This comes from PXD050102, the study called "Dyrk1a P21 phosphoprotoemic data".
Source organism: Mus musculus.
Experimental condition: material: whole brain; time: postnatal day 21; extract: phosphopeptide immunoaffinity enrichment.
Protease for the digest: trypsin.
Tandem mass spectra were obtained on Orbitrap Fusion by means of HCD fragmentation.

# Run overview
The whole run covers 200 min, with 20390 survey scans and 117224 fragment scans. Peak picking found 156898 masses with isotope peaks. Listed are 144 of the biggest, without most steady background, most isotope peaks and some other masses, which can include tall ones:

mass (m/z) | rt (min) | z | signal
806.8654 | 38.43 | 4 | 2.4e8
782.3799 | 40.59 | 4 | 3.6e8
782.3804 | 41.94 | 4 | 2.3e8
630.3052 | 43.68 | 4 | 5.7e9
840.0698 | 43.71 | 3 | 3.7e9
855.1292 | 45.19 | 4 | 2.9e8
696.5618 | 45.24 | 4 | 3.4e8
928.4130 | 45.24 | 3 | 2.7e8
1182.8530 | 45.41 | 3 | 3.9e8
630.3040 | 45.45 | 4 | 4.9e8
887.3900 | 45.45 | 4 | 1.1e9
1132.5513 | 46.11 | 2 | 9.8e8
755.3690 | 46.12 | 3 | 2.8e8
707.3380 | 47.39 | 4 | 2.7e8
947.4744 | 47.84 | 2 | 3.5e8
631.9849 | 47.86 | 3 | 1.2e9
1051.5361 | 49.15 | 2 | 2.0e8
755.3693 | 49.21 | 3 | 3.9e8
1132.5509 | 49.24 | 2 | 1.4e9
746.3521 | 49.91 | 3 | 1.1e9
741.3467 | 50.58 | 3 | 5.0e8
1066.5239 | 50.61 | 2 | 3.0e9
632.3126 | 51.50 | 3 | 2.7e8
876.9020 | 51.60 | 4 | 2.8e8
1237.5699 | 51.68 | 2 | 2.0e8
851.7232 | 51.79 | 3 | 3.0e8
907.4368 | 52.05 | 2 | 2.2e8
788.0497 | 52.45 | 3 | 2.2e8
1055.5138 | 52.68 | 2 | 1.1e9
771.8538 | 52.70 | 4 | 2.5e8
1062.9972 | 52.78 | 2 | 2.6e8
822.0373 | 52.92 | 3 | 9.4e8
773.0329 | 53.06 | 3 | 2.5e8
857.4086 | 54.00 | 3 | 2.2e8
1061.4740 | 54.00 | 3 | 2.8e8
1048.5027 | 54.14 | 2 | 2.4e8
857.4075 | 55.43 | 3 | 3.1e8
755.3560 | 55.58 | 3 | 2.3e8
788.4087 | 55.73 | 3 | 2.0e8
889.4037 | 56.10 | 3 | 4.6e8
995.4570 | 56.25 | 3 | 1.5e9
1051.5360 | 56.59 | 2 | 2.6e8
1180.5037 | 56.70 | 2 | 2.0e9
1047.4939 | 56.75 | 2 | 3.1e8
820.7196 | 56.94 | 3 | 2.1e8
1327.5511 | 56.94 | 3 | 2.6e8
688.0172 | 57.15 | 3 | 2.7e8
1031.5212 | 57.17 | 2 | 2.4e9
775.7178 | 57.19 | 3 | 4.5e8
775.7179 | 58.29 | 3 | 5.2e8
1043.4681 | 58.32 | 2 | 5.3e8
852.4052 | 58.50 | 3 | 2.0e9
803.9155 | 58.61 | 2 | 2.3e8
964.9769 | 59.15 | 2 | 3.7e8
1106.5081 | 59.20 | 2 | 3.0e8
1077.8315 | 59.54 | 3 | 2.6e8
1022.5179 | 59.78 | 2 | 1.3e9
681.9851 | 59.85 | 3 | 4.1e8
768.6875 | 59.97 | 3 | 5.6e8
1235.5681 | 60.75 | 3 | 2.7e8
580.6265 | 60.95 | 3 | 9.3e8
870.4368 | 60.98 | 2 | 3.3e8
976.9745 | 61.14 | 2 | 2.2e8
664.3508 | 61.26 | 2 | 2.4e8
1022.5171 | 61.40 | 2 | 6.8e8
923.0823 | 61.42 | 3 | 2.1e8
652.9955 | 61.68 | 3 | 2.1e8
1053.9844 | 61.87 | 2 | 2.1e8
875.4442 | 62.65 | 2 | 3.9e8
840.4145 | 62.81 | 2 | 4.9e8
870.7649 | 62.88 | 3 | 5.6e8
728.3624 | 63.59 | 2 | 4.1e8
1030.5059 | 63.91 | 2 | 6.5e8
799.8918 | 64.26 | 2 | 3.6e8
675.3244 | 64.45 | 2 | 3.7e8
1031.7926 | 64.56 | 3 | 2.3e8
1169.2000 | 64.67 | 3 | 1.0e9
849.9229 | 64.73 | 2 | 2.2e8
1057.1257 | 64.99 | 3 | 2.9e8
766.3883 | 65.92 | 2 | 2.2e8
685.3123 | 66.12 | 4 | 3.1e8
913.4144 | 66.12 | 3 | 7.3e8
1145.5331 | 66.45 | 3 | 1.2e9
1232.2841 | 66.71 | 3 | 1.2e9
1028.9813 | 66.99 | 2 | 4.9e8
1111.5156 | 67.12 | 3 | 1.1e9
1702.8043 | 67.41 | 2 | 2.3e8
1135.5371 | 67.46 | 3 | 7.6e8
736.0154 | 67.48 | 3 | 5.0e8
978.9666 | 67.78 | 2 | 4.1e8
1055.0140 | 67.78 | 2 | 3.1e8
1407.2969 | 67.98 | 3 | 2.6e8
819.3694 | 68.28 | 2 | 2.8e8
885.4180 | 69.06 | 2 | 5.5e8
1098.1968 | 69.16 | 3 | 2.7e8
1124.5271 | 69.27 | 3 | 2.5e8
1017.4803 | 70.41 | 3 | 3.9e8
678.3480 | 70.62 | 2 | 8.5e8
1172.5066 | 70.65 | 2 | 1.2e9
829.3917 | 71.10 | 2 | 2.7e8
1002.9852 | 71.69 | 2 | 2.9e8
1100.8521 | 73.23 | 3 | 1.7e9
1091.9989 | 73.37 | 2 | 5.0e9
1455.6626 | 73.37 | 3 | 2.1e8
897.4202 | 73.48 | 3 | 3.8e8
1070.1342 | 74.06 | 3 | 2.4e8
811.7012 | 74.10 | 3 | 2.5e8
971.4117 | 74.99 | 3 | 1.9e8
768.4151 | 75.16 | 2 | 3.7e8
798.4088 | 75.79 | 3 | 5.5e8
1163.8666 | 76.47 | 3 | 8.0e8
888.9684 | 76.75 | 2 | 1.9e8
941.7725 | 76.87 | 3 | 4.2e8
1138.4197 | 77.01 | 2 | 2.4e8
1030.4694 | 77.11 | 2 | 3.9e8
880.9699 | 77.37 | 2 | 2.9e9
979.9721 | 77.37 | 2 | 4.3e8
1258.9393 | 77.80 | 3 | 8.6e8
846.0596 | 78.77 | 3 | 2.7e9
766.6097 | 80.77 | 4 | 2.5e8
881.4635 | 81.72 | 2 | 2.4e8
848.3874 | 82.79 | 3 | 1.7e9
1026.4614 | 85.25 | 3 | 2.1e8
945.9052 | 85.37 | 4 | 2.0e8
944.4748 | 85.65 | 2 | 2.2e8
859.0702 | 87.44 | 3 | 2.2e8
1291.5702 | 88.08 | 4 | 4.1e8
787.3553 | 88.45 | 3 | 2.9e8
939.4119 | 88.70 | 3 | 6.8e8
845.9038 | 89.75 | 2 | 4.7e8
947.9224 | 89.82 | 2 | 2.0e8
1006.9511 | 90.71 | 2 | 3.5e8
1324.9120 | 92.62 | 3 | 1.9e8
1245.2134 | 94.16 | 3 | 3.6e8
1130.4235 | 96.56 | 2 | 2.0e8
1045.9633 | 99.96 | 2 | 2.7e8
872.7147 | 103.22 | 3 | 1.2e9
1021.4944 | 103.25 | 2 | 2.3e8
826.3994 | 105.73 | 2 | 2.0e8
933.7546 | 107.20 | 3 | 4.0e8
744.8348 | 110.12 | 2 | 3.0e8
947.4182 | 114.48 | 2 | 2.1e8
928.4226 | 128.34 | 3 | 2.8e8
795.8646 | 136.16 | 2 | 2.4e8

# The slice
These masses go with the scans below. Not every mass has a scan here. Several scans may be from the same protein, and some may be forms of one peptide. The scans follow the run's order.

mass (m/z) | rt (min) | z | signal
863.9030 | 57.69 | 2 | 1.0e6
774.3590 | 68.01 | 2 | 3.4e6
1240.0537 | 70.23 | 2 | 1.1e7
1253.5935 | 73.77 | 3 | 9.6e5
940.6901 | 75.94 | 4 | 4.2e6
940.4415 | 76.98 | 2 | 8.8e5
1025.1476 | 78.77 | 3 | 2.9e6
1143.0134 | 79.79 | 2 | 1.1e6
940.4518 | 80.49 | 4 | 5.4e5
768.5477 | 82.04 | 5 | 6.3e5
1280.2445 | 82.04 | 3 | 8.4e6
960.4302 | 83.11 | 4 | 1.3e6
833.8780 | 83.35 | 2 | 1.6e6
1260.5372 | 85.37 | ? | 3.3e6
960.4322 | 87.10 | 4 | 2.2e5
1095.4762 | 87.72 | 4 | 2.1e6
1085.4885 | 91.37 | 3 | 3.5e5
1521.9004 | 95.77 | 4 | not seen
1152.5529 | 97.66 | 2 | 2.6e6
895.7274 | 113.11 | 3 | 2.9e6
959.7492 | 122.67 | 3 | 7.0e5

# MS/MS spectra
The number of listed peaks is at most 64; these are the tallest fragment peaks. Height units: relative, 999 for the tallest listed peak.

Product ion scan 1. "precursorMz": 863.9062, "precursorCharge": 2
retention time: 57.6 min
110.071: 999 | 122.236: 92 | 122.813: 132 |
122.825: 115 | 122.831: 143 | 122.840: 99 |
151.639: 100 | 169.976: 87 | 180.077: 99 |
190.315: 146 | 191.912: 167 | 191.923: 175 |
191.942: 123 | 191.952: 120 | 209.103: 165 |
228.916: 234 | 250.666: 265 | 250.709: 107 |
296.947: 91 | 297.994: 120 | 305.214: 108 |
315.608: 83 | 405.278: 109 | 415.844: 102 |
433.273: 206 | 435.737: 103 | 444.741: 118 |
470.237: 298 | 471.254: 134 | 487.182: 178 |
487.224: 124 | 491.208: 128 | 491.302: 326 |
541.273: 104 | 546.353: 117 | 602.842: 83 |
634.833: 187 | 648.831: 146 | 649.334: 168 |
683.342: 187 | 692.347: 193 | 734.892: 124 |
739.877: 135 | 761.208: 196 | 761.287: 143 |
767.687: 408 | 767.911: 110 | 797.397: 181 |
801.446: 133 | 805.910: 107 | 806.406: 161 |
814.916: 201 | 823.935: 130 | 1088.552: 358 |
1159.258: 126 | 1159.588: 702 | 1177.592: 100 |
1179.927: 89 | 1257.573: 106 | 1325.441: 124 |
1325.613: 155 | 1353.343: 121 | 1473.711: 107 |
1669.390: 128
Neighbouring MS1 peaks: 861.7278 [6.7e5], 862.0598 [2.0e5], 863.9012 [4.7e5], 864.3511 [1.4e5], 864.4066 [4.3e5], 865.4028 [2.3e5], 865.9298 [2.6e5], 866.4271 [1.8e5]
Best candidate: (tmtpro)-QLS(ph)ADSAEAHSLN [strong]
Source protein: Serine/threonine-protein kinase SIK3 (Sik3, Q6P4S6)
Fragment ions: imm. H 110.071; b9-H3PO4 1159.588; b8-H3PO4 1088.552; y4 470.237; b1 433.273; prec-H3PO4²⁺ 814.916; b11-H3PO4²⁺ 692.347; b10-H3PO4²⁺ M+1 649.334; b10-H3PO4²⁺ 648.831; b5-H3PO4 801.446; b2 546.353; a1 405.278; cleaved tag 305.214; b9 1257.573; y5 541.273

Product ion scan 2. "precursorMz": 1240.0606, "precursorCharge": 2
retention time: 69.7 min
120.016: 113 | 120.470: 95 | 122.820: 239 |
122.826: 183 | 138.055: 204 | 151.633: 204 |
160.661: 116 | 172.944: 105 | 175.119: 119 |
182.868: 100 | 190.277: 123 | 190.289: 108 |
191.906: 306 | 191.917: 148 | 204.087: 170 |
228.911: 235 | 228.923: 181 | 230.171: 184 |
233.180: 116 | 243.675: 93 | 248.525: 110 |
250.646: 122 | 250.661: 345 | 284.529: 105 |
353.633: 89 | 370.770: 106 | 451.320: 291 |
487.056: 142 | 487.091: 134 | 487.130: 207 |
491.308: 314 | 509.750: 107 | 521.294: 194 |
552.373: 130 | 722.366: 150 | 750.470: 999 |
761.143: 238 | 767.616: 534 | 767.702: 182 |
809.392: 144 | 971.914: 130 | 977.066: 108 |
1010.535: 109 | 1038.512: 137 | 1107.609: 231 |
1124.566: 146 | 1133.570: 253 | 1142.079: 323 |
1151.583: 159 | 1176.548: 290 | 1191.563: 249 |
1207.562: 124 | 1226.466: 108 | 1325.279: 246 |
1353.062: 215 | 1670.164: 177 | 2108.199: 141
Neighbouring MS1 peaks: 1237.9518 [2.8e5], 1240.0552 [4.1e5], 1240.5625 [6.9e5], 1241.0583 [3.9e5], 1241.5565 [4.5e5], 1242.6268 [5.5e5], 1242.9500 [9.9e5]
Best candidate: (tmtpro)-SENSSTQS(ph)S(ph)PEMPTTK(tmtpro) [moderate]; (tmtpro)-SENSST(ph)QSS(ph)PEMPTTK(tmtpro) [very weak]
Localization is not certain.
Source protein: Rap1 GTPase-activating protein 1 (Rap1gap, A2ALS5)
Fragment ions for the leading candidate: y4 750.470; y1 451.320; y7 1107.609; b2 521.294; b4 722.366; b5 809.392; b7 1038.512; y2 552.373; y6 1010.535

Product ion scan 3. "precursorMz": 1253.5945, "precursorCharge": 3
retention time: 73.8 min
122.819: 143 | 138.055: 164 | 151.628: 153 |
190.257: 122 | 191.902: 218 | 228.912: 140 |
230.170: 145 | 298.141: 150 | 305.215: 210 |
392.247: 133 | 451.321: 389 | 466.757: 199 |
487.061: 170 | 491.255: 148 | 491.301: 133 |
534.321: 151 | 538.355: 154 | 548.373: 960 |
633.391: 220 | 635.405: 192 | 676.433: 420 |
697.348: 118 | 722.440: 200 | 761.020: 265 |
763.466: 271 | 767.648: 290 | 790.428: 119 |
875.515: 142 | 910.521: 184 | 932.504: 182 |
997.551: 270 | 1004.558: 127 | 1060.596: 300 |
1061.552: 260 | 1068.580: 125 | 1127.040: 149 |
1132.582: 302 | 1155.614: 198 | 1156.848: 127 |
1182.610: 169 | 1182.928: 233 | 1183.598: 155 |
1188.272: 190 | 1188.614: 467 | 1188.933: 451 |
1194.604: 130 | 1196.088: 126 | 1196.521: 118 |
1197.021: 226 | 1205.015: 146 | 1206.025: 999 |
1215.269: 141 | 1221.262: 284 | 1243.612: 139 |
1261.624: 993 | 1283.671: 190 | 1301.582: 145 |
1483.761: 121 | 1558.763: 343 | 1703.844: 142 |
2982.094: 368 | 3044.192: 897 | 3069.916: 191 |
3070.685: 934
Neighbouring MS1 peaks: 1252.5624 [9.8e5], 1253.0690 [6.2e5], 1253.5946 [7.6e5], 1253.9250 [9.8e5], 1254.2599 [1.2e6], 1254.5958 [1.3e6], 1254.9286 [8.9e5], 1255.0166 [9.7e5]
Best candidate: (tmtpro)-SAAVLEEHAQEDTAQETHLS(ph)S(ph)PAESPQK(tmtpro) [weak]; (tmtpro)-SAAVLEEHAQEDTAQET(ph)HLSS(ph)PAESPQK(tmtpro) [very weak]; (tmtpro)-SAAVLEEHAQEDT(ph)AQETHLSS(ph)PAESPQK(tmtpro) [very weak]
Localization is not certain.
Source protein: Ankyrin repeat and sterile alpha motif domain-containing protein 1B (Anks1b, Q8BIZ1), if the peptide is right
Fragment ions for the leading candidate: y3 676.433; y1 451.321; y7 1060.596; y4 763.466; b4 633.391; cleaved tag 305.215; b3 534.321; b6 875.515; b1 392.247; b7 1004.558

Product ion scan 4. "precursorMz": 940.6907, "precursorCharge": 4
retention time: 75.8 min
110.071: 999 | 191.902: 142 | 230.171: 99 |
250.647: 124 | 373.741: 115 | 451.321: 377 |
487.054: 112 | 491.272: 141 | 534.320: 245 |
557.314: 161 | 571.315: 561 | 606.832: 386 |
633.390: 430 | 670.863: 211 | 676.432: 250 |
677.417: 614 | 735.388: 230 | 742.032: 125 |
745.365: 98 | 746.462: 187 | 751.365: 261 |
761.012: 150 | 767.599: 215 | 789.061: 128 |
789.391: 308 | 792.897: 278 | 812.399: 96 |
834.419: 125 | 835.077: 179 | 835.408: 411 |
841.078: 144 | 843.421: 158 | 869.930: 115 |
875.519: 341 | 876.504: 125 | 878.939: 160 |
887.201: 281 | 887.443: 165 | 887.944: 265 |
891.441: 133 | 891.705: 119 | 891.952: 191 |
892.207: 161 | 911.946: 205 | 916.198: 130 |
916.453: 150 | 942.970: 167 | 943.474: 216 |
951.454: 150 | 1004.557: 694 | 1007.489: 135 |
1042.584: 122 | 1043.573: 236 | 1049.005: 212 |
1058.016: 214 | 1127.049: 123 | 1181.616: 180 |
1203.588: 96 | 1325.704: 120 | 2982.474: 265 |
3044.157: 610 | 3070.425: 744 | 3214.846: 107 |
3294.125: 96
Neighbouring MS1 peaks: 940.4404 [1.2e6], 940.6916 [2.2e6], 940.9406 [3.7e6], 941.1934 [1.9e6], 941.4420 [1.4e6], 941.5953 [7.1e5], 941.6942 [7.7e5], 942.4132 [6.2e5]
Best candidate: (tmtpro)-SAAVLEEHAQEDTAQETHLSS(ph)PAES(ph)PQK(tmtpro) with an M+1 precursor [weak]; (tmtpro)-SAAVLEEHAQEDTAQETHLS(ph)SPAES(ph)PQ(deam)K(tmtpro) [very weak]; (tmtpro)-SAAVLEEHAQEDTAQETHLS(ph)SPAES(ph)PQK(tmtpro) with an M+1 precursor [very weak]
Source protein: Ankyrin repeat and sterile alpha motif domain-containing protein 1B (Anks1b, Q8BIZ1)
Fragment ions for the leading candidate: imm. H 110.071; b7 1004.557; b8²⁺ 571.315; b4 633.390; b9²⁺ 606.832; y1 451.321; b6 875.519; b19³⁺ M+1 789.391; b12²⁺ 792.897; b18³⁺ 751.365; y3 676.432; b3 534.320; b11²⁺ 735.388; b15²⁺ M+1 943.474; b17²⁺ 1058.016; b17-H2O²⁺ 1049.005; b10²⁺ 670.863; b15²⁺ 942.970; b14²⁺ 878.939; y4 843.421; b16²⁺ 1007.489; b19³⁺ 789.061; b13-H2O²⁺ 834.419; y7-H3PO4 1042.584; b14-H2O²⁺ 869.930

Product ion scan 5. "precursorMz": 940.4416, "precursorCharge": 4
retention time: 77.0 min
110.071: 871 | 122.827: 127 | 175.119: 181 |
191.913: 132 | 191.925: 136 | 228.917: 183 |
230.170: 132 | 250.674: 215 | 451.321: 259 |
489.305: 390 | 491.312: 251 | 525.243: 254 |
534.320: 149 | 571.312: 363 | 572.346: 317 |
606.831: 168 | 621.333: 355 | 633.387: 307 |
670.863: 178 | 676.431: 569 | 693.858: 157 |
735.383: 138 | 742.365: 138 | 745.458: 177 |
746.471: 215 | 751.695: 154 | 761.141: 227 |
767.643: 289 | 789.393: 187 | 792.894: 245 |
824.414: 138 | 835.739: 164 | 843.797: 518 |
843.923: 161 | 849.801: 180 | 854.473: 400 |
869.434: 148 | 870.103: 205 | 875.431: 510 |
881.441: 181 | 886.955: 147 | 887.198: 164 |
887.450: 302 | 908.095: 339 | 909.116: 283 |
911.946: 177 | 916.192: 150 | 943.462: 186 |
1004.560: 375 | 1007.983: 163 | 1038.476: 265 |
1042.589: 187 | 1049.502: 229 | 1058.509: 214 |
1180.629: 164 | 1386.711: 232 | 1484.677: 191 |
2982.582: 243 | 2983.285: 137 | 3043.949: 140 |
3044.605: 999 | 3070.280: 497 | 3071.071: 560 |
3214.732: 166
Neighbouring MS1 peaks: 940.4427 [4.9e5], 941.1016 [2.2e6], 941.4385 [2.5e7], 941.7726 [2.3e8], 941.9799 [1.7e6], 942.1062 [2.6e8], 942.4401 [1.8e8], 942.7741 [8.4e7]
Best candidate: (tmtpro)-SAAVLEEHAQEDTAQETHLSS(ph)PAES(ph)PQK(tmtpro) [moderate]; (tmtpro)-SAAVLEEHAQEDTAQETHLS(ph)SPAES(ph)PQK(tmtpro) [very weak]; (tmtpro)-SAAVLEEHAQEDTAQET(ph)HLSSPAES(ph)PQK(tmtpro) [very weak]
Localization is not certain.
Source protein: Ankyrin repeat and sterile alpha motif domain-containing protein 1B (Anks1b, Q8BIZ1)
Fragment ions for the leading candidate: imm. H 110.071; y3 676.431; b7 1004.560; b8²⁺ 571.312; b4 633.387; y1 451.321; b12²⁺ 792.894; b17-NH3²⁺ 1049.502; b5 746.471; y7-H3PO4 1042.589; b10²⁺ 670.863; y4-H3PO4 745.458; b9²⁺ 606.831; b3 534.320; b11²⁺ 735.383; y12-H3PO4²⁺ 824.414

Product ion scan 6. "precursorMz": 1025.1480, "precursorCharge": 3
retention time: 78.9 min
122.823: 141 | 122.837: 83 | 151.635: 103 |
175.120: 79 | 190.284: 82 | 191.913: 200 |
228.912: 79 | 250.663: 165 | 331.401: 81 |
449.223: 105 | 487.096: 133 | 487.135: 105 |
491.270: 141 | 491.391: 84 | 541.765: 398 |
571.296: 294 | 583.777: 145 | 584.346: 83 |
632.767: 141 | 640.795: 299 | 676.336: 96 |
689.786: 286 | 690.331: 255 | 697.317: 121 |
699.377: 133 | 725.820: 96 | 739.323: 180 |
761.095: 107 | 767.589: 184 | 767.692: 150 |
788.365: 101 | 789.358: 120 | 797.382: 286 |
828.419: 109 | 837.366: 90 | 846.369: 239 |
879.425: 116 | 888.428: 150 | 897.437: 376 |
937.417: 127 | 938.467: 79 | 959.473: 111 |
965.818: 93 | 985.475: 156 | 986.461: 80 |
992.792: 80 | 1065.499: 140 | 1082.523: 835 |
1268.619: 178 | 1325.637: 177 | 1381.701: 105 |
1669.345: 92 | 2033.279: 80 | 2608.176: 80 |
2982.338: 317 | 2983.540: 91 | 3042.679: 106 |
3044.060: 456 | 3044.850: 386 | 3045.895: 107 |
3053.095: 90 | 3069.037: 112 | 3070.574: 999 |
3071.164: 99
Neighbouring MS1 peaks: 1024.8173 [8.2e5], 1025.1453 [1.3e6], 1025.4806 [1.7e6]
Best candidate: no confident match

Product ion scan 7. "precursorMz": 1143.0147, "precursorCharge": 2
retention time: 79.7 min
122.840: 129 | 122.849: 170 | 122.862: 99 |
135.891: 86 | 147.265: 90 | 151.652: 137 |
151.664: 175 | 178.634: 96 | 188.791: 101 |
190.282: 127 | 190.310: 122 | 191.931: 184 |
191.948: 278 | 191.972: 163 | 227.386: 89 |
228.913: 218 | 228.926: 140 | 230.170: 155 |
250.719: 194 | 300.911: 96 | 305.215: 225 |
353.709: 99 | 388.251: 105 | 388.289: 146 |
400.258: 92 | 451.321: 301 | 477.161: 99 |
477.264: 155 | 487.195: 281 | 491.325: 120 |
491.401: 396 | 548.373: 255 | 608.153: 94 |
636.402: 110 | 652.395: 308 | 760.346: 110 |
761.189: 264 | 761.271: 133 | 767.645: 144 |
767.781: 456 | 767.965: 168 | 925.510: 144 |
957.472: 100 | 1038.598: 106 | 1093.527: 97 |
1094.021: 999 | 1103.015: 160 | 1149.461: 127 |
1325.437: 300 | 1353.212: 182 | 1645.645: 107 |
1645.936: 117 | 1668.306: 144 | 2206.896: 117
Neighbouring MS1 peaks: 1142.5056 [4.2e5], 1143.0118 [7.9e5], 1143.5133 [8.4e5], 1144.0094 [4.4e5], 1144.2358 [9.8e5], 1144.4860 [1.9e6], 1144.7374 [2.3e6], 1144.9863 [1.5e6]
Best candidate: (tmtpro)-GDDS(ph)DEEDLC(cam)ISNK(tmtpro) [strong]
Source protein: StAR-related lipid transfer protein 13 (Stard13, Q923Q2)
Fragment ions: prec-H3PO4²⁺ 1094.021; y3 652.395; y1 451.321; cleaved tag 305.215; b2 477.264; y5 925.510; b8-H3PO4 1149.461; y6 1038.598

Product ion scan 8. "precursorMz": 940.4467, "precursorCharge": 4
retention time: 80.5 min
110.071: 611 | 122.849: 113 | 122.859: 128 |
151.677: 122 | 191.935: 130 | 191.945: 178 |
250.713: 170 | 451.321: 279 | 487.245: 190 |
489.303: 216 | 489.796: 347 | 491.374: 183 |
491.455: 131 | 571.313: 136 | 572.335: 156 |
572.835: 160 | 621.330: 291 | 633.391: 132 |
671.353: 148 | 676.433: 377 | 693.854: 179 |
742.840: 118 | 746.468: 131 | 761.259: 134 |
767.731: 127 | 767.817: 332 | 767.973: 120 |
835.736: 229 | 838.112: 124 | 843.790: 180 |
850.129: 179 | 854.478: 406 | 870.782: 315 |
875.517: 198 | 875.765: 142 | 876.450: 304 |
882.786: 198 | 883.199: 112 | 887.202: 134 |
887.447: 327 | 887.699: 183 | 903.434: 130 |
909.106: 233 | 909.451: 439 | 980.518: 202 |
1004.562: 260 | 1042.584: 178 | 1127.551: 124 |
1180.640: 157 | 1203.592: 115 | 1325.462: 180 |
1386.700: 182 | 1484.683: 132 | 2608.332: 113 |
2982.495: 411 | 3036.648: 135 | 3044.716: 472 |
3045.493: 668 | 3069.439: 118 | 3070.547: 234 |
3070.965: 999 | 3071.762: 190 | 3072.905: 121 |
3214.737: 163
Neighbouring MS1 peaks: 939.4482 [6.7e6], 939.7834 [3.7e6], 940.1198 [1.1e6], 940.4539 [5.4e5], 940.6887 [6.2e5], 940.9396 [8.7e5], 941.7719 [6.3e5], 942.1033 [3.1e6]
Best candidate: (tmtpro)-SAAVLEEHAQEDTAQETHLSS(ph)PAES(ph)PQK(tmtpro) [weak]; (tmtpro)-SAAVLEEHAQEDTAQETHLS(ph)SPAES(ph)PQK(tmtpro) [very weak]; (tmtpro)-SAAVLEEHAQEDTAQET(ph)HLSSPAES(ph)PQK(tmtpro) [very weak]; (tmtpro)-SAAVLEEHAQEDT(ph)AQETHLSSPAES(ph)PQK(tmtpro) [very weak]
Localization is not certain.
Source protein: Ankyrin repeat and sterile alpha motif domain-containing protein 1B (Anks1b, Q8BIZ1)
Fragment ions for the leading candidate: imm. H 110.071; y3 676.433; y1 451.321; b7 1004.562; b6 875.517; y7-H3PO4 1042.584; b8²⁺ 571.313; b4 633.391; b5 746.468

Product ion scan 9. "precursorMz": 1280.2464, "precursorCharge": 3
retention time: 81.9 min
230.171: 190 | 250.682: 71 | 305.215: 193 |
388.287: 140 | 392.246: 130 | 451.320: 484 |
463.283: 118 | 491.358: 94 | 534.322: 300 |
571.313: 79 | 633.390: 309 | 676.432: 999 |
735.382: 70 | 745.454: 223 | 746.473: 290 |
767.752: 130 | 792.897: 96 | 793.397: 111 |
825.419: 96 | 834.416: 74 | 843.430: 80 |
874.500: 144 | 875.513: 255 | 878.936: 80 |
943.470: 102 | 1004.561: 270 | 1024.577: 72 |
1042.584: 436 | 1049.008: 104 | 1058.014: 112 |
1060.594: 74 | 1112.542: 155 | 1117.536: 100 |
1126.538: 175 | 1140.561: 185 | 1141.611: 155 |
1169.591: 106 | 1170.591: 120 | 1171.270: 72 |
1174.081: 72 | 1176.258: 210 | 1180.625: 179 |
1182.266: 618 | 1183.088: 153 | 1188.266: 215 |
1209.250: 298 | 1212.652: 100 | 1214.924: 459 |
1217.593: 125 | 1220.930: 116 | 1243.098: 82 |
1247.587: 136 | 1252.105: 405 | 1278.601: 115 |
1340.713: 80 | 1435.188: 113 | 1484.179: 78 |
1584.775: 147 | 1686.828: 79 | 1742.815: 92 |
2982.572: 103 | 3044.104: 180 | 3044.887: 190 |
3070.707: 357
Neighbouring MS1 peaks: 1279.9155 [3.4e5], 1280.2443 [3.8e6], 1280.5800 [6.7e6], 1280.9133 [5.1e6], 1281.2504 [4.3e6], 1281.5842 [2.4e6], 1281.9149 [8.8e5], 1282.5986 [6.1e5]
Best candidate: (tmtpro)-SAAVLEEHAQEDTAQETHLS(ph)S(ph)PAES(ph)PQK(tmtpro) [moderate]; (tmtpro)-SAAVLEEHAQEDTAQET(ph)HLSS(ph)PAES(ph)PQK(tmtpro) [very weak]; (tmtpro)-SAAVLEEHAQEDT(ph)AQETHLSS(ph)PAES(ph)PQK(tmtpro) [very weak]
Localization is not certain.
Source protein: Ankyrin repeat and sterile alpha motif domain-containing protein 1B (Anks1b, Q8BIZ1)
Fragment ions for the leading candidate: y3 676.432; y1 451.320; y7-H3PO4 1042.584; b4 633.390; b3 534.322; b5 746.473; b7 1004.561; b6 875.513; y4-H3PO4 745.454; cleaved tag 305.215; y7 1140.561; b18²⁺ 1126.538; b8 1141.611; b19²⁺ 1183.088; b12 1584.775; y5-H3PO4 874.500; prec-H3PO4³⁺ 1247.587; b1 392.246; b20-H3PO4²⁺ 1217.593; b2 463.283; b17²⁺ 1058.014; b12²⁺ M+1 793.397; b17-H2O²⁺ 1049.008; b18-H2O²⁺ 1117.536; b9 1212.652; b12²⁺ 792.897; y4-H2O 825.419; y4 843.430; b14²⁺ 878.936; b10 1340.713; b8²⁺ 571.313; b13-H2O²⁺ 834.416; b19-H2O²⁺ 1174.081; b11²⁺ 735.382

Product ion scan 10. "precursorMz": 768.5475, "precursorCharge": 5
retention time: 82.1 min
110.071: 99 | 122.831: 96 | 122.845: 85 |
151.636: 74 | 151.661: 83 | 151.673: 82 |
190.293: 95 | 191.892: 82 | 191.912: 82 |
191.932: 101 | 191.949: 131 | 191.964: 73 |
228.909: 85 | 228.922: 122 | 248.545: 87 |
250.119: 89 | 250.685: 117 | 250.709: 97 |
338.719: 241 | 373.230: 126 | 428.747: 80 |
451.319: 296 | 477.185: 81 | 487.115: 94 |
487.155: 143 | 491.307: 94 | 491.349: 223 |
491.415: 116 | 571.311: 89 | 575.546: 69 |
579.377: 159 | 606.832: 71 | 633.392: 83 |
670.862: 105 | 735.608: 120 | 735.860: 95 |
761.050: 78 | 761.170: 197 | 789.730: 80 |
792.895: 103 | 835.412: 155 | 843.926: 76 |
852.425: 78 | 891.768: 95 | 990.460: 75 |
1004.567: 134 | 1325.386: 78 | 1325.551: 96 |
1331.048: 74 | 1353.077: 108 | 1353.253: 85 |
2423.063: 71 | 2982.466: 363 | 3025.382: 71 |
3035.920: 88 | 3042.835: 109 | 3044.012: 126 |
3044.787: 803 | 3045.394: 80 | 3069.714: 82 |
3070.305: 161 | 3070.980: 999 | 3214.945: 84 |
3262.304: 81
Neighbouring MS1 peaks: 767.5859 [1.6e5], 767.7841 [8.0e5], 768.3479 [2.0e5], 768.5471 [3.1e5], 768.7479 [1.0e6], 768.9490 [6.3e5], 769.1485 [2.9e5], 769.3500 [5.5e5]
Best candidate: (tmtpro)-SAAVLEEHAQEDTAQETHLS(ph)S(ph)PAES(ph)PQK(tmtpro) [weak]; (tmtpro)-SAAVLEEHAQEDTAQET(ph)HLSS(ph)PAES(ph)PQK(tmtpro) [very weak]; (tmtpro)-SAAVLEEHAQEDT(ph)AQETHLSS(ph)PAES(ph)PQK(tmtpro) [very weak]; (tmtpro)-SAAVLEEHAQEDTAQET(ph)HLS(ph)SPAES(ph)PQK(tmtpro) [very weak]
Localization is not certain.
Source protein: Ankyrin repeat and sterile alpha motif domain-containing protein 1B (Anks1b, Q8BIZ1)
Fragment ions for the leading candidate: y1 451.319; y3²⁺ 338.719; y2 579.377; b7 1004.567; y4-H3PO4²⁺ 373.230; b10²⁺ 670.862; b12²⁺ 792.895; imm. H 110.071; b8²⁺ 571.311; b4 633.392; b9²⁺ 606.832

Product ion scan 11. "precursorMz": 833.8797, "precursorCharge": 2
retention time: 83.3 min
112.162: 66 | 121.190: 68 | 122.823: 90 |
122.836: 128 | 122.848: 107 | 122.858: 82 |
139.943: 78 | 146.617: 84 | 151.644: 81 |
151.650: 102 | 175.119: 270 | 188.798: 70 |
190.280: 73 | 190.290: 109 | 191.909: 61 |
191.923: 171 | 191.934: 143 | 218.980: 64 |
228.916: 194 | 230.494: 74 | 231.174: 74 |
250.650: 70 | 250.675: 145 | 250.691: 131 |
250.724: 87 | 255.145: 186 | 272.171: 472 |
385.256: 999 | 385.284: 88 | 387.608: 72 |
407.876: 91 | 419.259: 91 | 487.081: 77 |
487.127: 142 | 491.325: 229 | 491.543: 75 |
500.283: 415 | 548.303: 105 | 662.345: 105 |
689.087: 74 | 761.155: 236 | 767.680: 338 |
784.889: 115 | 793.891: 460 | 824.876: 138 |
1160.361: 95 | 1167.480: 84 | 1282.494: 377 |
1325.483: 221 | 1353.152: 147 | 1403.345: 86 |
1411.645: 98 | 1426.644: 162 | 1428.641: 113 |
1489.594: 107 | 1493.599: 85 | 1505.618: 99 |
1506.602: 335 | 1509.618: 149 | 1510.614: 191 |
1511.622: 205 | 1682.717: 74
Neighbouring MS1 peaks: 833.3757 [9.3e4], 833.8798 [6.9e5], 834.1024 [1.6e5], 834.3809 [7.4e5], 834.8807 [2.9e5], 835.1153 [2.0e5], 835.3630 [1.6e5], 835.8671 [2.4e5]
Best candidate: (tmtpro)-NENY(ph)FDDIPR [very strong]
Source protein: Ankyrin repeat and sterile alpha motif domain-containing protein 1B (Anks1b, Q8BIZ1)
Fragment ions: y3 385.256; y2 272.171; y4 500.283; b7 1282.494; y1 175.119; y2-NH3 255.145; prec-H2O²⁺ 824.876; prec-H3PO4²⁺ 784.889; b3 662.345; b2 548.303; b1 419.259; b6 1167.480

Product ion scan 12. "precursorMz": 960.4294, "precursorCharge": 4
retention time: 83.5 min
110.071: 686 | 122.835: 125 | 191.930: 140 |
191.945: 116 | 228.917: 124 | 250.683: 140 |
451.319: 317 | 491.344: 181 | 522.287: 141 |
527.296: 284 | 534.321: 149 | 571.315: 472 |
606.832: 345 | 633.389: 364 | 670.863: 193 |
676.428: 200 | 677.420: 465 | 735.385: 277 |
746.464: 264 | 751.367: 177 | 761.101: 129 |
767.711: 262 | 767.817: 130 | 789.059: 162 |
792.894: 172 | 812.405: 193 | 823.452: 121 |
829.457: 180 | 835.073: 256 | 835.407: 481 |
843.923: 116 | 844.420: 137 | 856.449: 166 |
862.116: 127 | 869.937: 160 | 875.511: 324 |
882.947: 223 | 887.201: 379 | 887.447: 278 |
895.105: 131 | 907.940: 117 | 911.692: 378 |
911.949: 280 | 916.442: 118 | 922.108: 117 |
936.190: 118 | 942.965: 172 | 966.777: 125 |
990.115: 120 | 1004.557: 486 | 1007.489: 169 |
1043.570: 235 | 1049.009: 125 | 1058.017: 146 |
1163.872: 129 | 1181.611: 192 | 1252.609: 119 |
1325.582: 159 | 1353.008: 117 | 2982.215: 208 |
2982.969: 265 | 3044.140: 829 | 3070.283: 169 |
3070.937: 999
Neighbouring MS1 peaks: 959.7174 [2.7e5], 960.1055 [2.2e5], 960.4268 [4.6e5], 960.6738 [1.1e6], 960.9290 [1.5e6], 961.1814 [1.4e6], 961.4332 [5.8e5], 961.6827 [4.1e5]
Best candidate: (tmtpro)-SAAVLEEHAQEDTAQETHLS(ph)S(ph)PAES(ph)PQK(tmtpro) [moderate]; (tmtpro)-SAAVLEEHAQEDTAQET(ph)HLSS(ph)PAES(ph)PQK(tmtpro) [very weak]; (tmtpro)-SAAVLEEHAQEDTAQET(ph)HLS(ph)SPAES(ph)PQK(tmtpro) [very weak]
Localization is not certain.
Source protein: Ankyrin repeat and sterile alpha motif domain-containing protein 1B (Anks1b, Q8BIZ1)
Fragment ions for the leading candidate: imm. H 110.071; b7 1004.557; b8²⁺ 571.315; b4 633.389; b9²⁺ 606.832; b6 875.511; y1 451.319; b11²⁺ 735.385; b5 746.464; y3 676.428; b10²⁺ 670.863; b18³⁺ 751.367; b12²⁺ 792.894; b15²⁺ 942.965; b16²⁺ 1007.489; b19³⁺ 789.059; b14-H2O²⁺ 869.937; b3 534.321; b17²⁺ 1058.017; b17-H2O²⁺ 1049.009

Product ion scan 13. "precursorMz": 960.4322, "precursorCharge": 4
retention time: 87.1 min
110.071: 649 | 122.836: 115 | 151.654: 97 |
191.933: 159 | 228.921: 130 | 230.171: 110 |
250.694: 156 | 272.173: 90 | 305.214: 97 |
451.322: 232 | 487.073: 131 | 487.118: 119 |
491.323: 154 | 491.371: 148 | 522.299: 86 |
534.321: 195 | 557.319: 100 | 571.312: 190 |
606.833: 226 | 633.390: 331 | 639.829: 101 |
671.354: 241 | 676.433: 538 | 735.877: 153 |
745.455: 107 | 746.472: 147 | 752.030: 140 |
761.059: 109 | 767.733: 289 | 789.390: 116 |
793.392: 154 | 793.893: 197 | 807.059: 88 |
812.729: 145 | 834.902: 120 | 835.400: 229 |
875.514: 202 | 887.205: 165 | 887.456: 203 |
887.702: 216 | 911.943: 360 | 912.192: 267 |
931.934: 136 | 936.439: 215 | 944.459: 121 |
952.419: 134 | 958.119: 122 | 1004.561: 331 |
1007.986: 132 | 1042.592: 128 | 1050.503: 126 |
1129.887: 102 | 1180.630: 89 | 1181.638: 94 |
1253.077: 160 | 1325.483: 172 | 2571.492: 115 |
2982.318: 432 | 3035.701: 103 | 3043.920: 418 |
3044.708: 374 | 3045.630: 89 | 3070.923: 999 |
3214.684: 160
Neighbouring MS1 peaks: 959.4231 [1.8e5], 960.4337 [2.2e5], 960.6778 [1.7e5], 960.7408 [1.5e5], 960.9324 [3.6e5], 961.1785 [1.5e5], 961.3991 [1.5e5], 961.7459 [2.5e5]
Best candidate: (tmtpro)-SAAVLEEHAQEDTAQETHLS(ph)S(ph)PAES(ph)PQK(tmtpro) [weak]; (tmtpro)-SAAVLEEHAQEDTAQET(ph)HLSS(ph)PAES(ph)PQK(tmtpro) [very weak]; (tmtpro)-SAAVLEEHAQEDT(ph)AQETHLSS(ph)PAES(ph)PQK(tmtpro) [very weak]; (tmtpro)-SAAVLEEHAQEDT(ph)AQETHLS(ph)SPAES(ph)PQK(tmtpro) [very weak]
Localization is not certain.
Source protein: Ankyrin repeat and sterile alpha motif domain-containing protein 1B (Anks1b, Q8BIZ1), if the peptide is right
Fragment ions for the leading candidate: imm. H 110.071; y3 676.433; b7 1004.561; b4 633.390; y1 451.322; b13-NH3²⁺ M+1 835.400; b9²⁺ 606.833; b6 875.514; b3 534.321; b8²⁺ 571.312; b5 746.472; y7-H3PO4 1042.592; b13-NH3²⁺ 834.902; y4-H3PO4 745.455; cleaved tag 305.214

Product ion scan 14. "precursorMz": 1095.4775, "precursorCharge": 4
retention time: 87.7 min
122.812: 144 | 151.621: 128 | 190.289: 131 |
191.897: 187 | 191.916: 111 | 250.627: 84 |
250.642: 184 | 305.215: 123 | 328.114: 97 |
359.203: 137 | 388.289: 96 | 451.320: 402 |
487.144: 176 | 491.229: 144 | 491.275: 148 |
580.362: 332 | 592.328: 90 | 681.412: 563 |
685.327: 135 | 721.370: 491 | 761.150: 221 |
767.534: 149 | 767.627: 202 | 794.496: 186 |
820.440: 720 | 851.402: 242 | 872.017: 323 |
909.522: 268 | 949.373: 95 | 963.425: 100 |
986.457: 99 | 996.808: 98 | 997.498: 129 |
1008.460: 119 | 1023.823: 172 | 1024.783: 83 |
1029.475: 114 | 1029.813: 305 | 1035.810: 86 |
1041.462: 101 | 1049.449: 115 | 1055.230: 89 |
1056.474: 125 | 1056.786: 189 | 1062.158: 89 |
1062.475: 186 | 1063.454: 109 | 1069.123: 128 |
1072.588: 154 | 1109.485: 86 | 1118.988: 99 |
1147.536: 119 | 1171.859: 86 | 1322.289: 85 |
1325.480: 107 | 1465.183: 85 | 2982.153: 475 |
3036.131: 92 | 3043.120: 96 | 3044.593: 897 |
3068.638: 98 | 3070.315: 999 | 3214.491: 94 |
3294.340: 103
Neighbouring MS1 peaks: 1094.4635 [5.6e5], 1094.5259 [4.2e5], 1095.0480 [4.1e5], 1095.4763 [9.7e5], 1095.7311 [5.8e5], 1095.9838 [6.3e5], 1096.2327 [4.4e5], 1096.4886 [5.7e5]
Best candidate: (tmtpro)-SAEEVPDDVDM(ox)EGNK(tmtpro)ES(ph)DDS(ph)DEEYDLTEK(tmtpro) [strong]
Source protein: WD repeat-containing protein 75 (Wdr75, Q3U821)
Fragment ions: b5 820.440; y3 681.412; b4 721.370; y1 451.320; y2 580.362; y5 909.522; y4 794.496; y6 1072.588; cleaved tag 305.215; b8 1147.536; internal-PDD 328.114; b3 592.328

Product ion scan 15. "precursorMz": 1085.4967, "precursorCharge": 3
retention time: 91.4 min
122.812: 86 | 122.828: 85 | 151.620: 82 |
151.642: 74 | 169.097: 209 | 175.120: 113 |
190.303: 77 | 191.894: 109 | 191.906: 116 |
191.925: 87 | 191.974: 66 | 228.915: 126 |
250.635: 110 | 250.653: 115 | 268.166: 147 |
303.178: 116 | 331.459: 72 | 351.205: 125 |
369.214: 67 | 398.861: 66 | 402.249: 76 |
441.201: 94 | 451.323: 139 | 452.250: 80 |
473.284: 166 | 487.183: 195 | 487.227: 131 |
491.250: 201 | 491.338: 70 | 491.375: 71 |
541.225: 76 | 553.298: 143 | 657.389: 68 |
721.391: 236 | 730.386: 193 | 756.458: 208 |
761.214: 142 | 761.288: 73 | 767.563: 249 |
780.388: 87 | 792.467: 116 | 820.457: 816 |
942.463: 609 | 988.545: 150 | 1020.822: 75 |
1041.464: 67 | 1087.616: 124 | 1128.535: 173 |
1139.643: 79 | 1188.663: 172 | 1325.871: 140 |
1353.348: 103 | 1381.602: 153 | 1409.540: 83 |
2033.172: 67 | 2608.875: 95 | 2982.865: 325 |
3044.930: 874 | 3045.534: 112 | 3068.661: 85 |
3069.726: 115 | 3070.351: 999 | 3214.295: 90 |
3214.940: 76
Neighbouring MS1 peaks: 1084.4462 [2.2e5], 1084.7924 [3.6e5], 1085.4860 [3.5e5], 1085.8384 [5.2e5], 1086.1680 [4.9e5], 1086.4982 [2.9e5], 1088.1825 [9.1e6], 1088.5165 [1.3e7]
Best candidate: (tmtpro)-M(ox)TPAVPAVTPVDEESS(ph)DGEPDQEAVQR [weak]; (tmtpro)-M(ox)TPAVPAVTPVDEES(ph)SDGEPDQEAVQR [weak]
Localization is not certain.
Source protein: Serine/threonine-protein kinase SIK3 (Sik3, Q6P4S6)
Fragment ions for the leading candidate: b5 820.457; y8 942.463; b4 721.391; b5-CH4SO 756.458; y6 730.386; y10 1128.535; b9 1188.663; y4 473.284; b7 988.545; internal-PAV 268.166; b2 553.298; b8 1087.616; a5 792.467; y2 303.178; y1 175.120; internal-PVDE 441.201; b1 452.250; y3 402.249; internal-PDQEA 541.225; b4-CH4SO 657.389; internal-TPAV 369.214

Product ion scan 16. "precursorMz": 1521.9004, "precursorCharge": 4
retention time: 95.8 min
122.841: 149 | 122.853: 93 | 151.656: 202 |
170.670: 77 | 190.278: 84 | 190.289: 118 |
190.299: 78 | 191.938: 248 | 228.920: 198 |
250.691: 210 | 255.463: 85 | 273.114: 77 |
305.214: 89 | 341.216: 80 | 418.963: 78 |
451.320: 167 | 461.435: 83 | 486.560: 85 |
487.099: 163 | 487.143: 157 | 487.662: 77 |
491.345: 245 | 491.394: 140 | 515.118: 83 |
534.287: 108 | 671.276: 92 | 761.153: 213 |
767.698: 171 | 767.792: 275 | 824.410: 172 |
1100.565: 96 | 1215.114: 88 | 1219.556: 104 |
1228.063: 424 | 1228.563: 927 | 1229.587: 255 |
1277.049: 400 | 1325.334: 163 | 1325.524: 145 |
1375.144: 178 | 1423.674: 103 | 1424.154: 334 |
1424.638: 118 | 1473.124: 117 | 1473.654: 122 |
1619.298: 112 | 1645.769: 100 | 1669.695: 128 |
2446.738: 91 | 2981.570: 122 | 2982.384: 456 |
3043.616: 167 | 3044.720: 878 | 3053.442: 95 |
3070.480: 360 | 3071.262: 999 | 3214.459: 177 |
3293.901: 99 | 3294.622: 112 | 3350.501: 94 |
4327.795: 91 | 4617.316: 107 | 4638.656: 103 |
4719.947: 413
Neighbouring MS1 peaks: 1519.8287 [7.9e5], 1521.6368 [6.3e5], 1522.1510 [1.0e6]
Best candidate: unidentified

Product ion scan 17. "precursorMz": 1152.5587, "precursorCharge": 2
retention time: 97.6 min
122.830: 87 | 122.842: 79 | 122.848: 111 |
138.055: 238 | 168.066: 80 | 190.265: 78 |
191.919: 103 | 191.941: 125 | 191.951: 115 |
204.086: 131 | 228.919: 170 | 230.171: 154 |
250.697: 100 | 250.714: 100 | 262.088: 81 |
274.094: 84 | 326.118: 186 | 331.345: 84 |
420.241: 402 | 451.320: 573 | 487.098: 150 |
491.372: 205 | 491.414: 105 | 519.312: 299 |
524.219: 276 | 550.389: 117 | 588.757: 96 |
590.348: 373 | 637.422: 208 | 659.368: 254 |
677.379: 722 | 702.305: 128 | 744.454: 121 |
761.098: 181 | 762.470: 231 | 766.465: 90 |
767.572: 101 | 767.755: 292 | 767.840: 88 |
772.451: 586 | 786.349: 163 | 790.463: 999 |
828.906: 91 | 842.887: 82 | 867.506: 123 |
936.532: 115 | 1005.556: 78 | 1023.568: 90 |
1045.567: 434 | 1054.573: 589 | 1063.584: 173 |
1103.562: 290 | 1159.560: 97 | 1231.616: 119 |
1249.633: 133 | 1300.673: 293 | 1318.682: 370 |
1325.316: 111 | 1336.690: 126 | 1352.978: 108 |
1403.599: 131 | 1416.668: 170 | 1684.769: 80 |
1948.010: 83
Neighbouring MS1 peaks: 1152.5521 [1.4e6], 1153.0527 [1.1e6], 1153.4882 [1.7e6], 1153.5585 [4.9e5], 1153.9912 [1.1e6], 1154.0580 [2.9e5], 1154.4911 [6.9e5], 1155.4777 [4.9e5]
Best candidate: (tmtpro)-DVASIPS(ph)ESS(ph)TESVK(tmtpro) [moderate]; (tmtpro)-DVASIPS(ph)ES(ph)STESVK(tmtpro) [very weak]
Localization is not certain.
Source protein: E3 ubiquitin-protein ligase DZIP3 (Dzip3, Q7TPV2)
Fragment ions for the leading candidate: b5 790.463; b4 677.379; b5-H2O 772.451; y1 451.320; b1 420.241; b3 590.348; b2 519.312; prec-H3PO4²⁺ 1103.562; b4-H2O 659.368; a5 762.470; y3 637.422; y10-H3PO4 1416.668; y5 867.506; y2 550.389; y6-H3PO4 936.532; y7-H3PO4 1023.568; y4 766.465

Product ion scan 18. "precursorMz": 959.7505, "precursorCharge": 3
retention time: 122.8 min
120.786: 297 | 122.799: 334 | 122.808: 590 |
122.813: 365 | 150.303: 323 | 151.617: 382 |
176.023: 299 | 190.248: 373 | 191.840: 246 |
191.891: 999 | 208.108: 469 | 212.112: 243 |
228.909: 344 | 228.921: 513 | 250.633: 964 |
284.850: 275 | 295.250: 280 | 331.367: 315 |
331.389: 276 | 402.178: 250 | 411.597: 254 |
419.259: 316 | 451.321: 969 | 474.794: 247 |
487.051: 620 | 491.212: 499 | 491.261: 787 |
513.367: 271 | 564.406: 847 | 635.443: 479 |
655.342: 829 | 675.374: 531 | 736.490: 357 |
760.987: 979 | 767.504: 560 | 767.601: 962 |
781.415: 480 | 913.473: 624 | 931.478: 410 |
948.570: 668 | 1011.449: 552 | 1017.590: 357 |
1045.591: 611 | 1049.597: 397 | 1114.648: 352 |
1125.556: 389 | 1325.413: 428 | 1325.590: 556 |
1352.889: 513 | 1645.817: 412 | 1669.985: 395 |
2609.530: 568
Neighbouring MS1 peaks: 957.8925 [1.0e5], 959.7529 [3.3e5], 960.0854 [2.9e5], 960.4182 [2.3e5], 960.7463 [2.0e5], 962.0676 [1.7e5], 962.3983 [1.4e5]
Best candidate: (tmtpro)-NSST(ph)GPTPDC(cam)S(ph)PPS(ph)PDTALK(tmtpro) [very weak]; (tmtpro)-NSS(ph)TGPTPDC(cam)S(ph)PPS(ph)PDTALK(tmtpro) [very weak]; (tmtpro)-NS(ph)STGPTPDC(cam)S(ph)PPS(ph)PDTALK(tmtpro) [very weak]; (tmtpro)-NSST(ph)GPT(ph)PDC(cam)SPPS(ph)PDTALK(tmtpro) [very weak]
Localization is not certain.
Source protein: Ankyrin repeat and sterile alpha motif domain-containing protein 1B (Anks1b, Q8BIZ1), if the peptide is right
Fragment ions for the leading candidate: y1 451.321; y2 564.406; y9²⁺ 655.342; y6 948.570; b7-H2O 1011.449; y3 635.443; b7-H3PO4 931.478; y7-H3PO4 1017.590; y4 736.490; y8-H3PO4 1114.648; b1 419.259; y6²⁺ 474.794

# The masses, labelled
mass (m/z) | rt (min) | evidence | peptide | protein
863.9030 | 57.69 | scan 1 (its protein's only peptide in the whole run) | (tmtpro)-QLS(ph)ADSAEAHSLN | Sik3 (rests on one peptide)
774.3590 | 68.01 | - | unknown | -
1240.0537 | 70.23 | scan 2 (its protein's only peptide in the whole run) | (tmtpro)-SENSSTQS(ph)S(ph)PEMPTTK(tmtpro) (site uncertain) | Rap1gap (rests on one peptide)
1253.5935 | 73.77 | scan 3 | (tmtpro)-SAAVLEEHAQEDTAQETHLS(ph)S(ph)PAESPQK(tmtpro) (uncertain) | Anks1b, if the peptide is right
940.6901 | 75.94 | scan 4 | (tmtpro)-SAAVLEEHAQEDTAQETHLSS(ph)PAES(ph)PQK(tmtpro) with an M+1 precursor (modification uncertain) | Anks1b
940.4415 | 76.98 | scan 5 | (tmtpro)-SAAVLEEHAQEDTAQETHLSS(ph)PAES(ph)PQK(tmtpro) (site uncertain) | Anks1b
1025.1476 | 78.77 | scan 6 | unknown | -
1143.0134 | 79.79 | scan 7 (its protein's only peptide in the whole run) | (tmtpro)-GDDS(ph)DEEDLC(cam)ISNK(tmtpro) | Stard13 (rests on one peptide)
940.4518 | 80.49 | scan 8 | (tmtpro)-SAAVLEEHAQEDTAQETHLSS(ph)PAES(ph)PQK(tmtpro) (site uncertain) | Anks1b
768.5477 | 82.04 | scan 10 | (tmtpro)-SAAVLEEHAQEDTAQETHLS(ph)S(ph)PAES(ph)PQK(tmtpro) (site uncertain) | Anks1b
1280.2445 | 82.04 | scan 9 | (tmtpro)-SAAVLEEHAQEDTAQETHLS(ph)S(ph)PAES(ph)PQK(tmtpro) (site uncertain) | Anks1b
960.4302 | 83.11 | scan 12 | (tmtpro)-SAAVLEEHAQEDTAQETHLS(ph)S(ph)PAES(ph)PQK(tmtpro) (site uncertain) | Anks1b
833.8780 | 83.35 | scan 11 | (tmtpro)-NENY(ph)FDDIPR | Anks1b
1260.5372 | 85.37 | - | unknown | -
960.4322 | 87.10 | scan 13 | (tmtpro)-SAAVLEEHAQEDTAQETHLS(ph)S(ph)PAES(ph)PQK(tmtpro) (only a guess) | Anks1b, if the peptide is right
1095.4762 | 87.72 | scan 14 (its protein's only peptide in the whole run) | (tmtpro)-SAEEVPDDVDM(ox)EGNK(tmtpro)ES(ph)DDS(ph)DEEYDLTEK(tmtpro) | Wdr75 (rests on one peptide)
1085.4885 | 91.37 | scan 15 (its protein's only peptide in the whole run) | (tmtpro)-M(ox)TPAVPAVTPVDEESS(ph)DGEPDQEAVQR (site uncertain) | Sik3 (rests on one peptide)
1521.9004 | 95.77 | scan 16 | unknown | -
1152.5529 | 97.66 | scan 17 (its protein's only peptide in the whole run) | (tmtpro)-DVASIPS(ph)ESS(ph)TESVK(tmtpro) (site uncertain) | Dzip3 (rests on one peptide)
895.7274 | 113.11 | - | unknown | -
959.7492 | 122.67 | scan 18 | (tmtpro)-NSST(ph)GPTPDC(cam)S(ph)PPS(ph)PDTALK(tmtpro) (only a guess) | Anks1b, if the peptide is right

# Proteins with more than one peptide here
- Scans 1 and 15: 2 peptides of Serine/threonine-protein kinase SIK3 (Sik3, Q6P4S6). These scans cover residues 577-603 and 912-924 of its 1369 residues.
- Scans 4, 5, 8, 9, 10, 11 and 12: 2 peptides of Ankyrin repeat and sterile alpha motif domain-containing protein 1B (Anks1b, Q8BIZ1). These scans cover residues 291-318 and 1003-1012 of its 1259 residues. Scans 3, 13 and 18 may belong here too.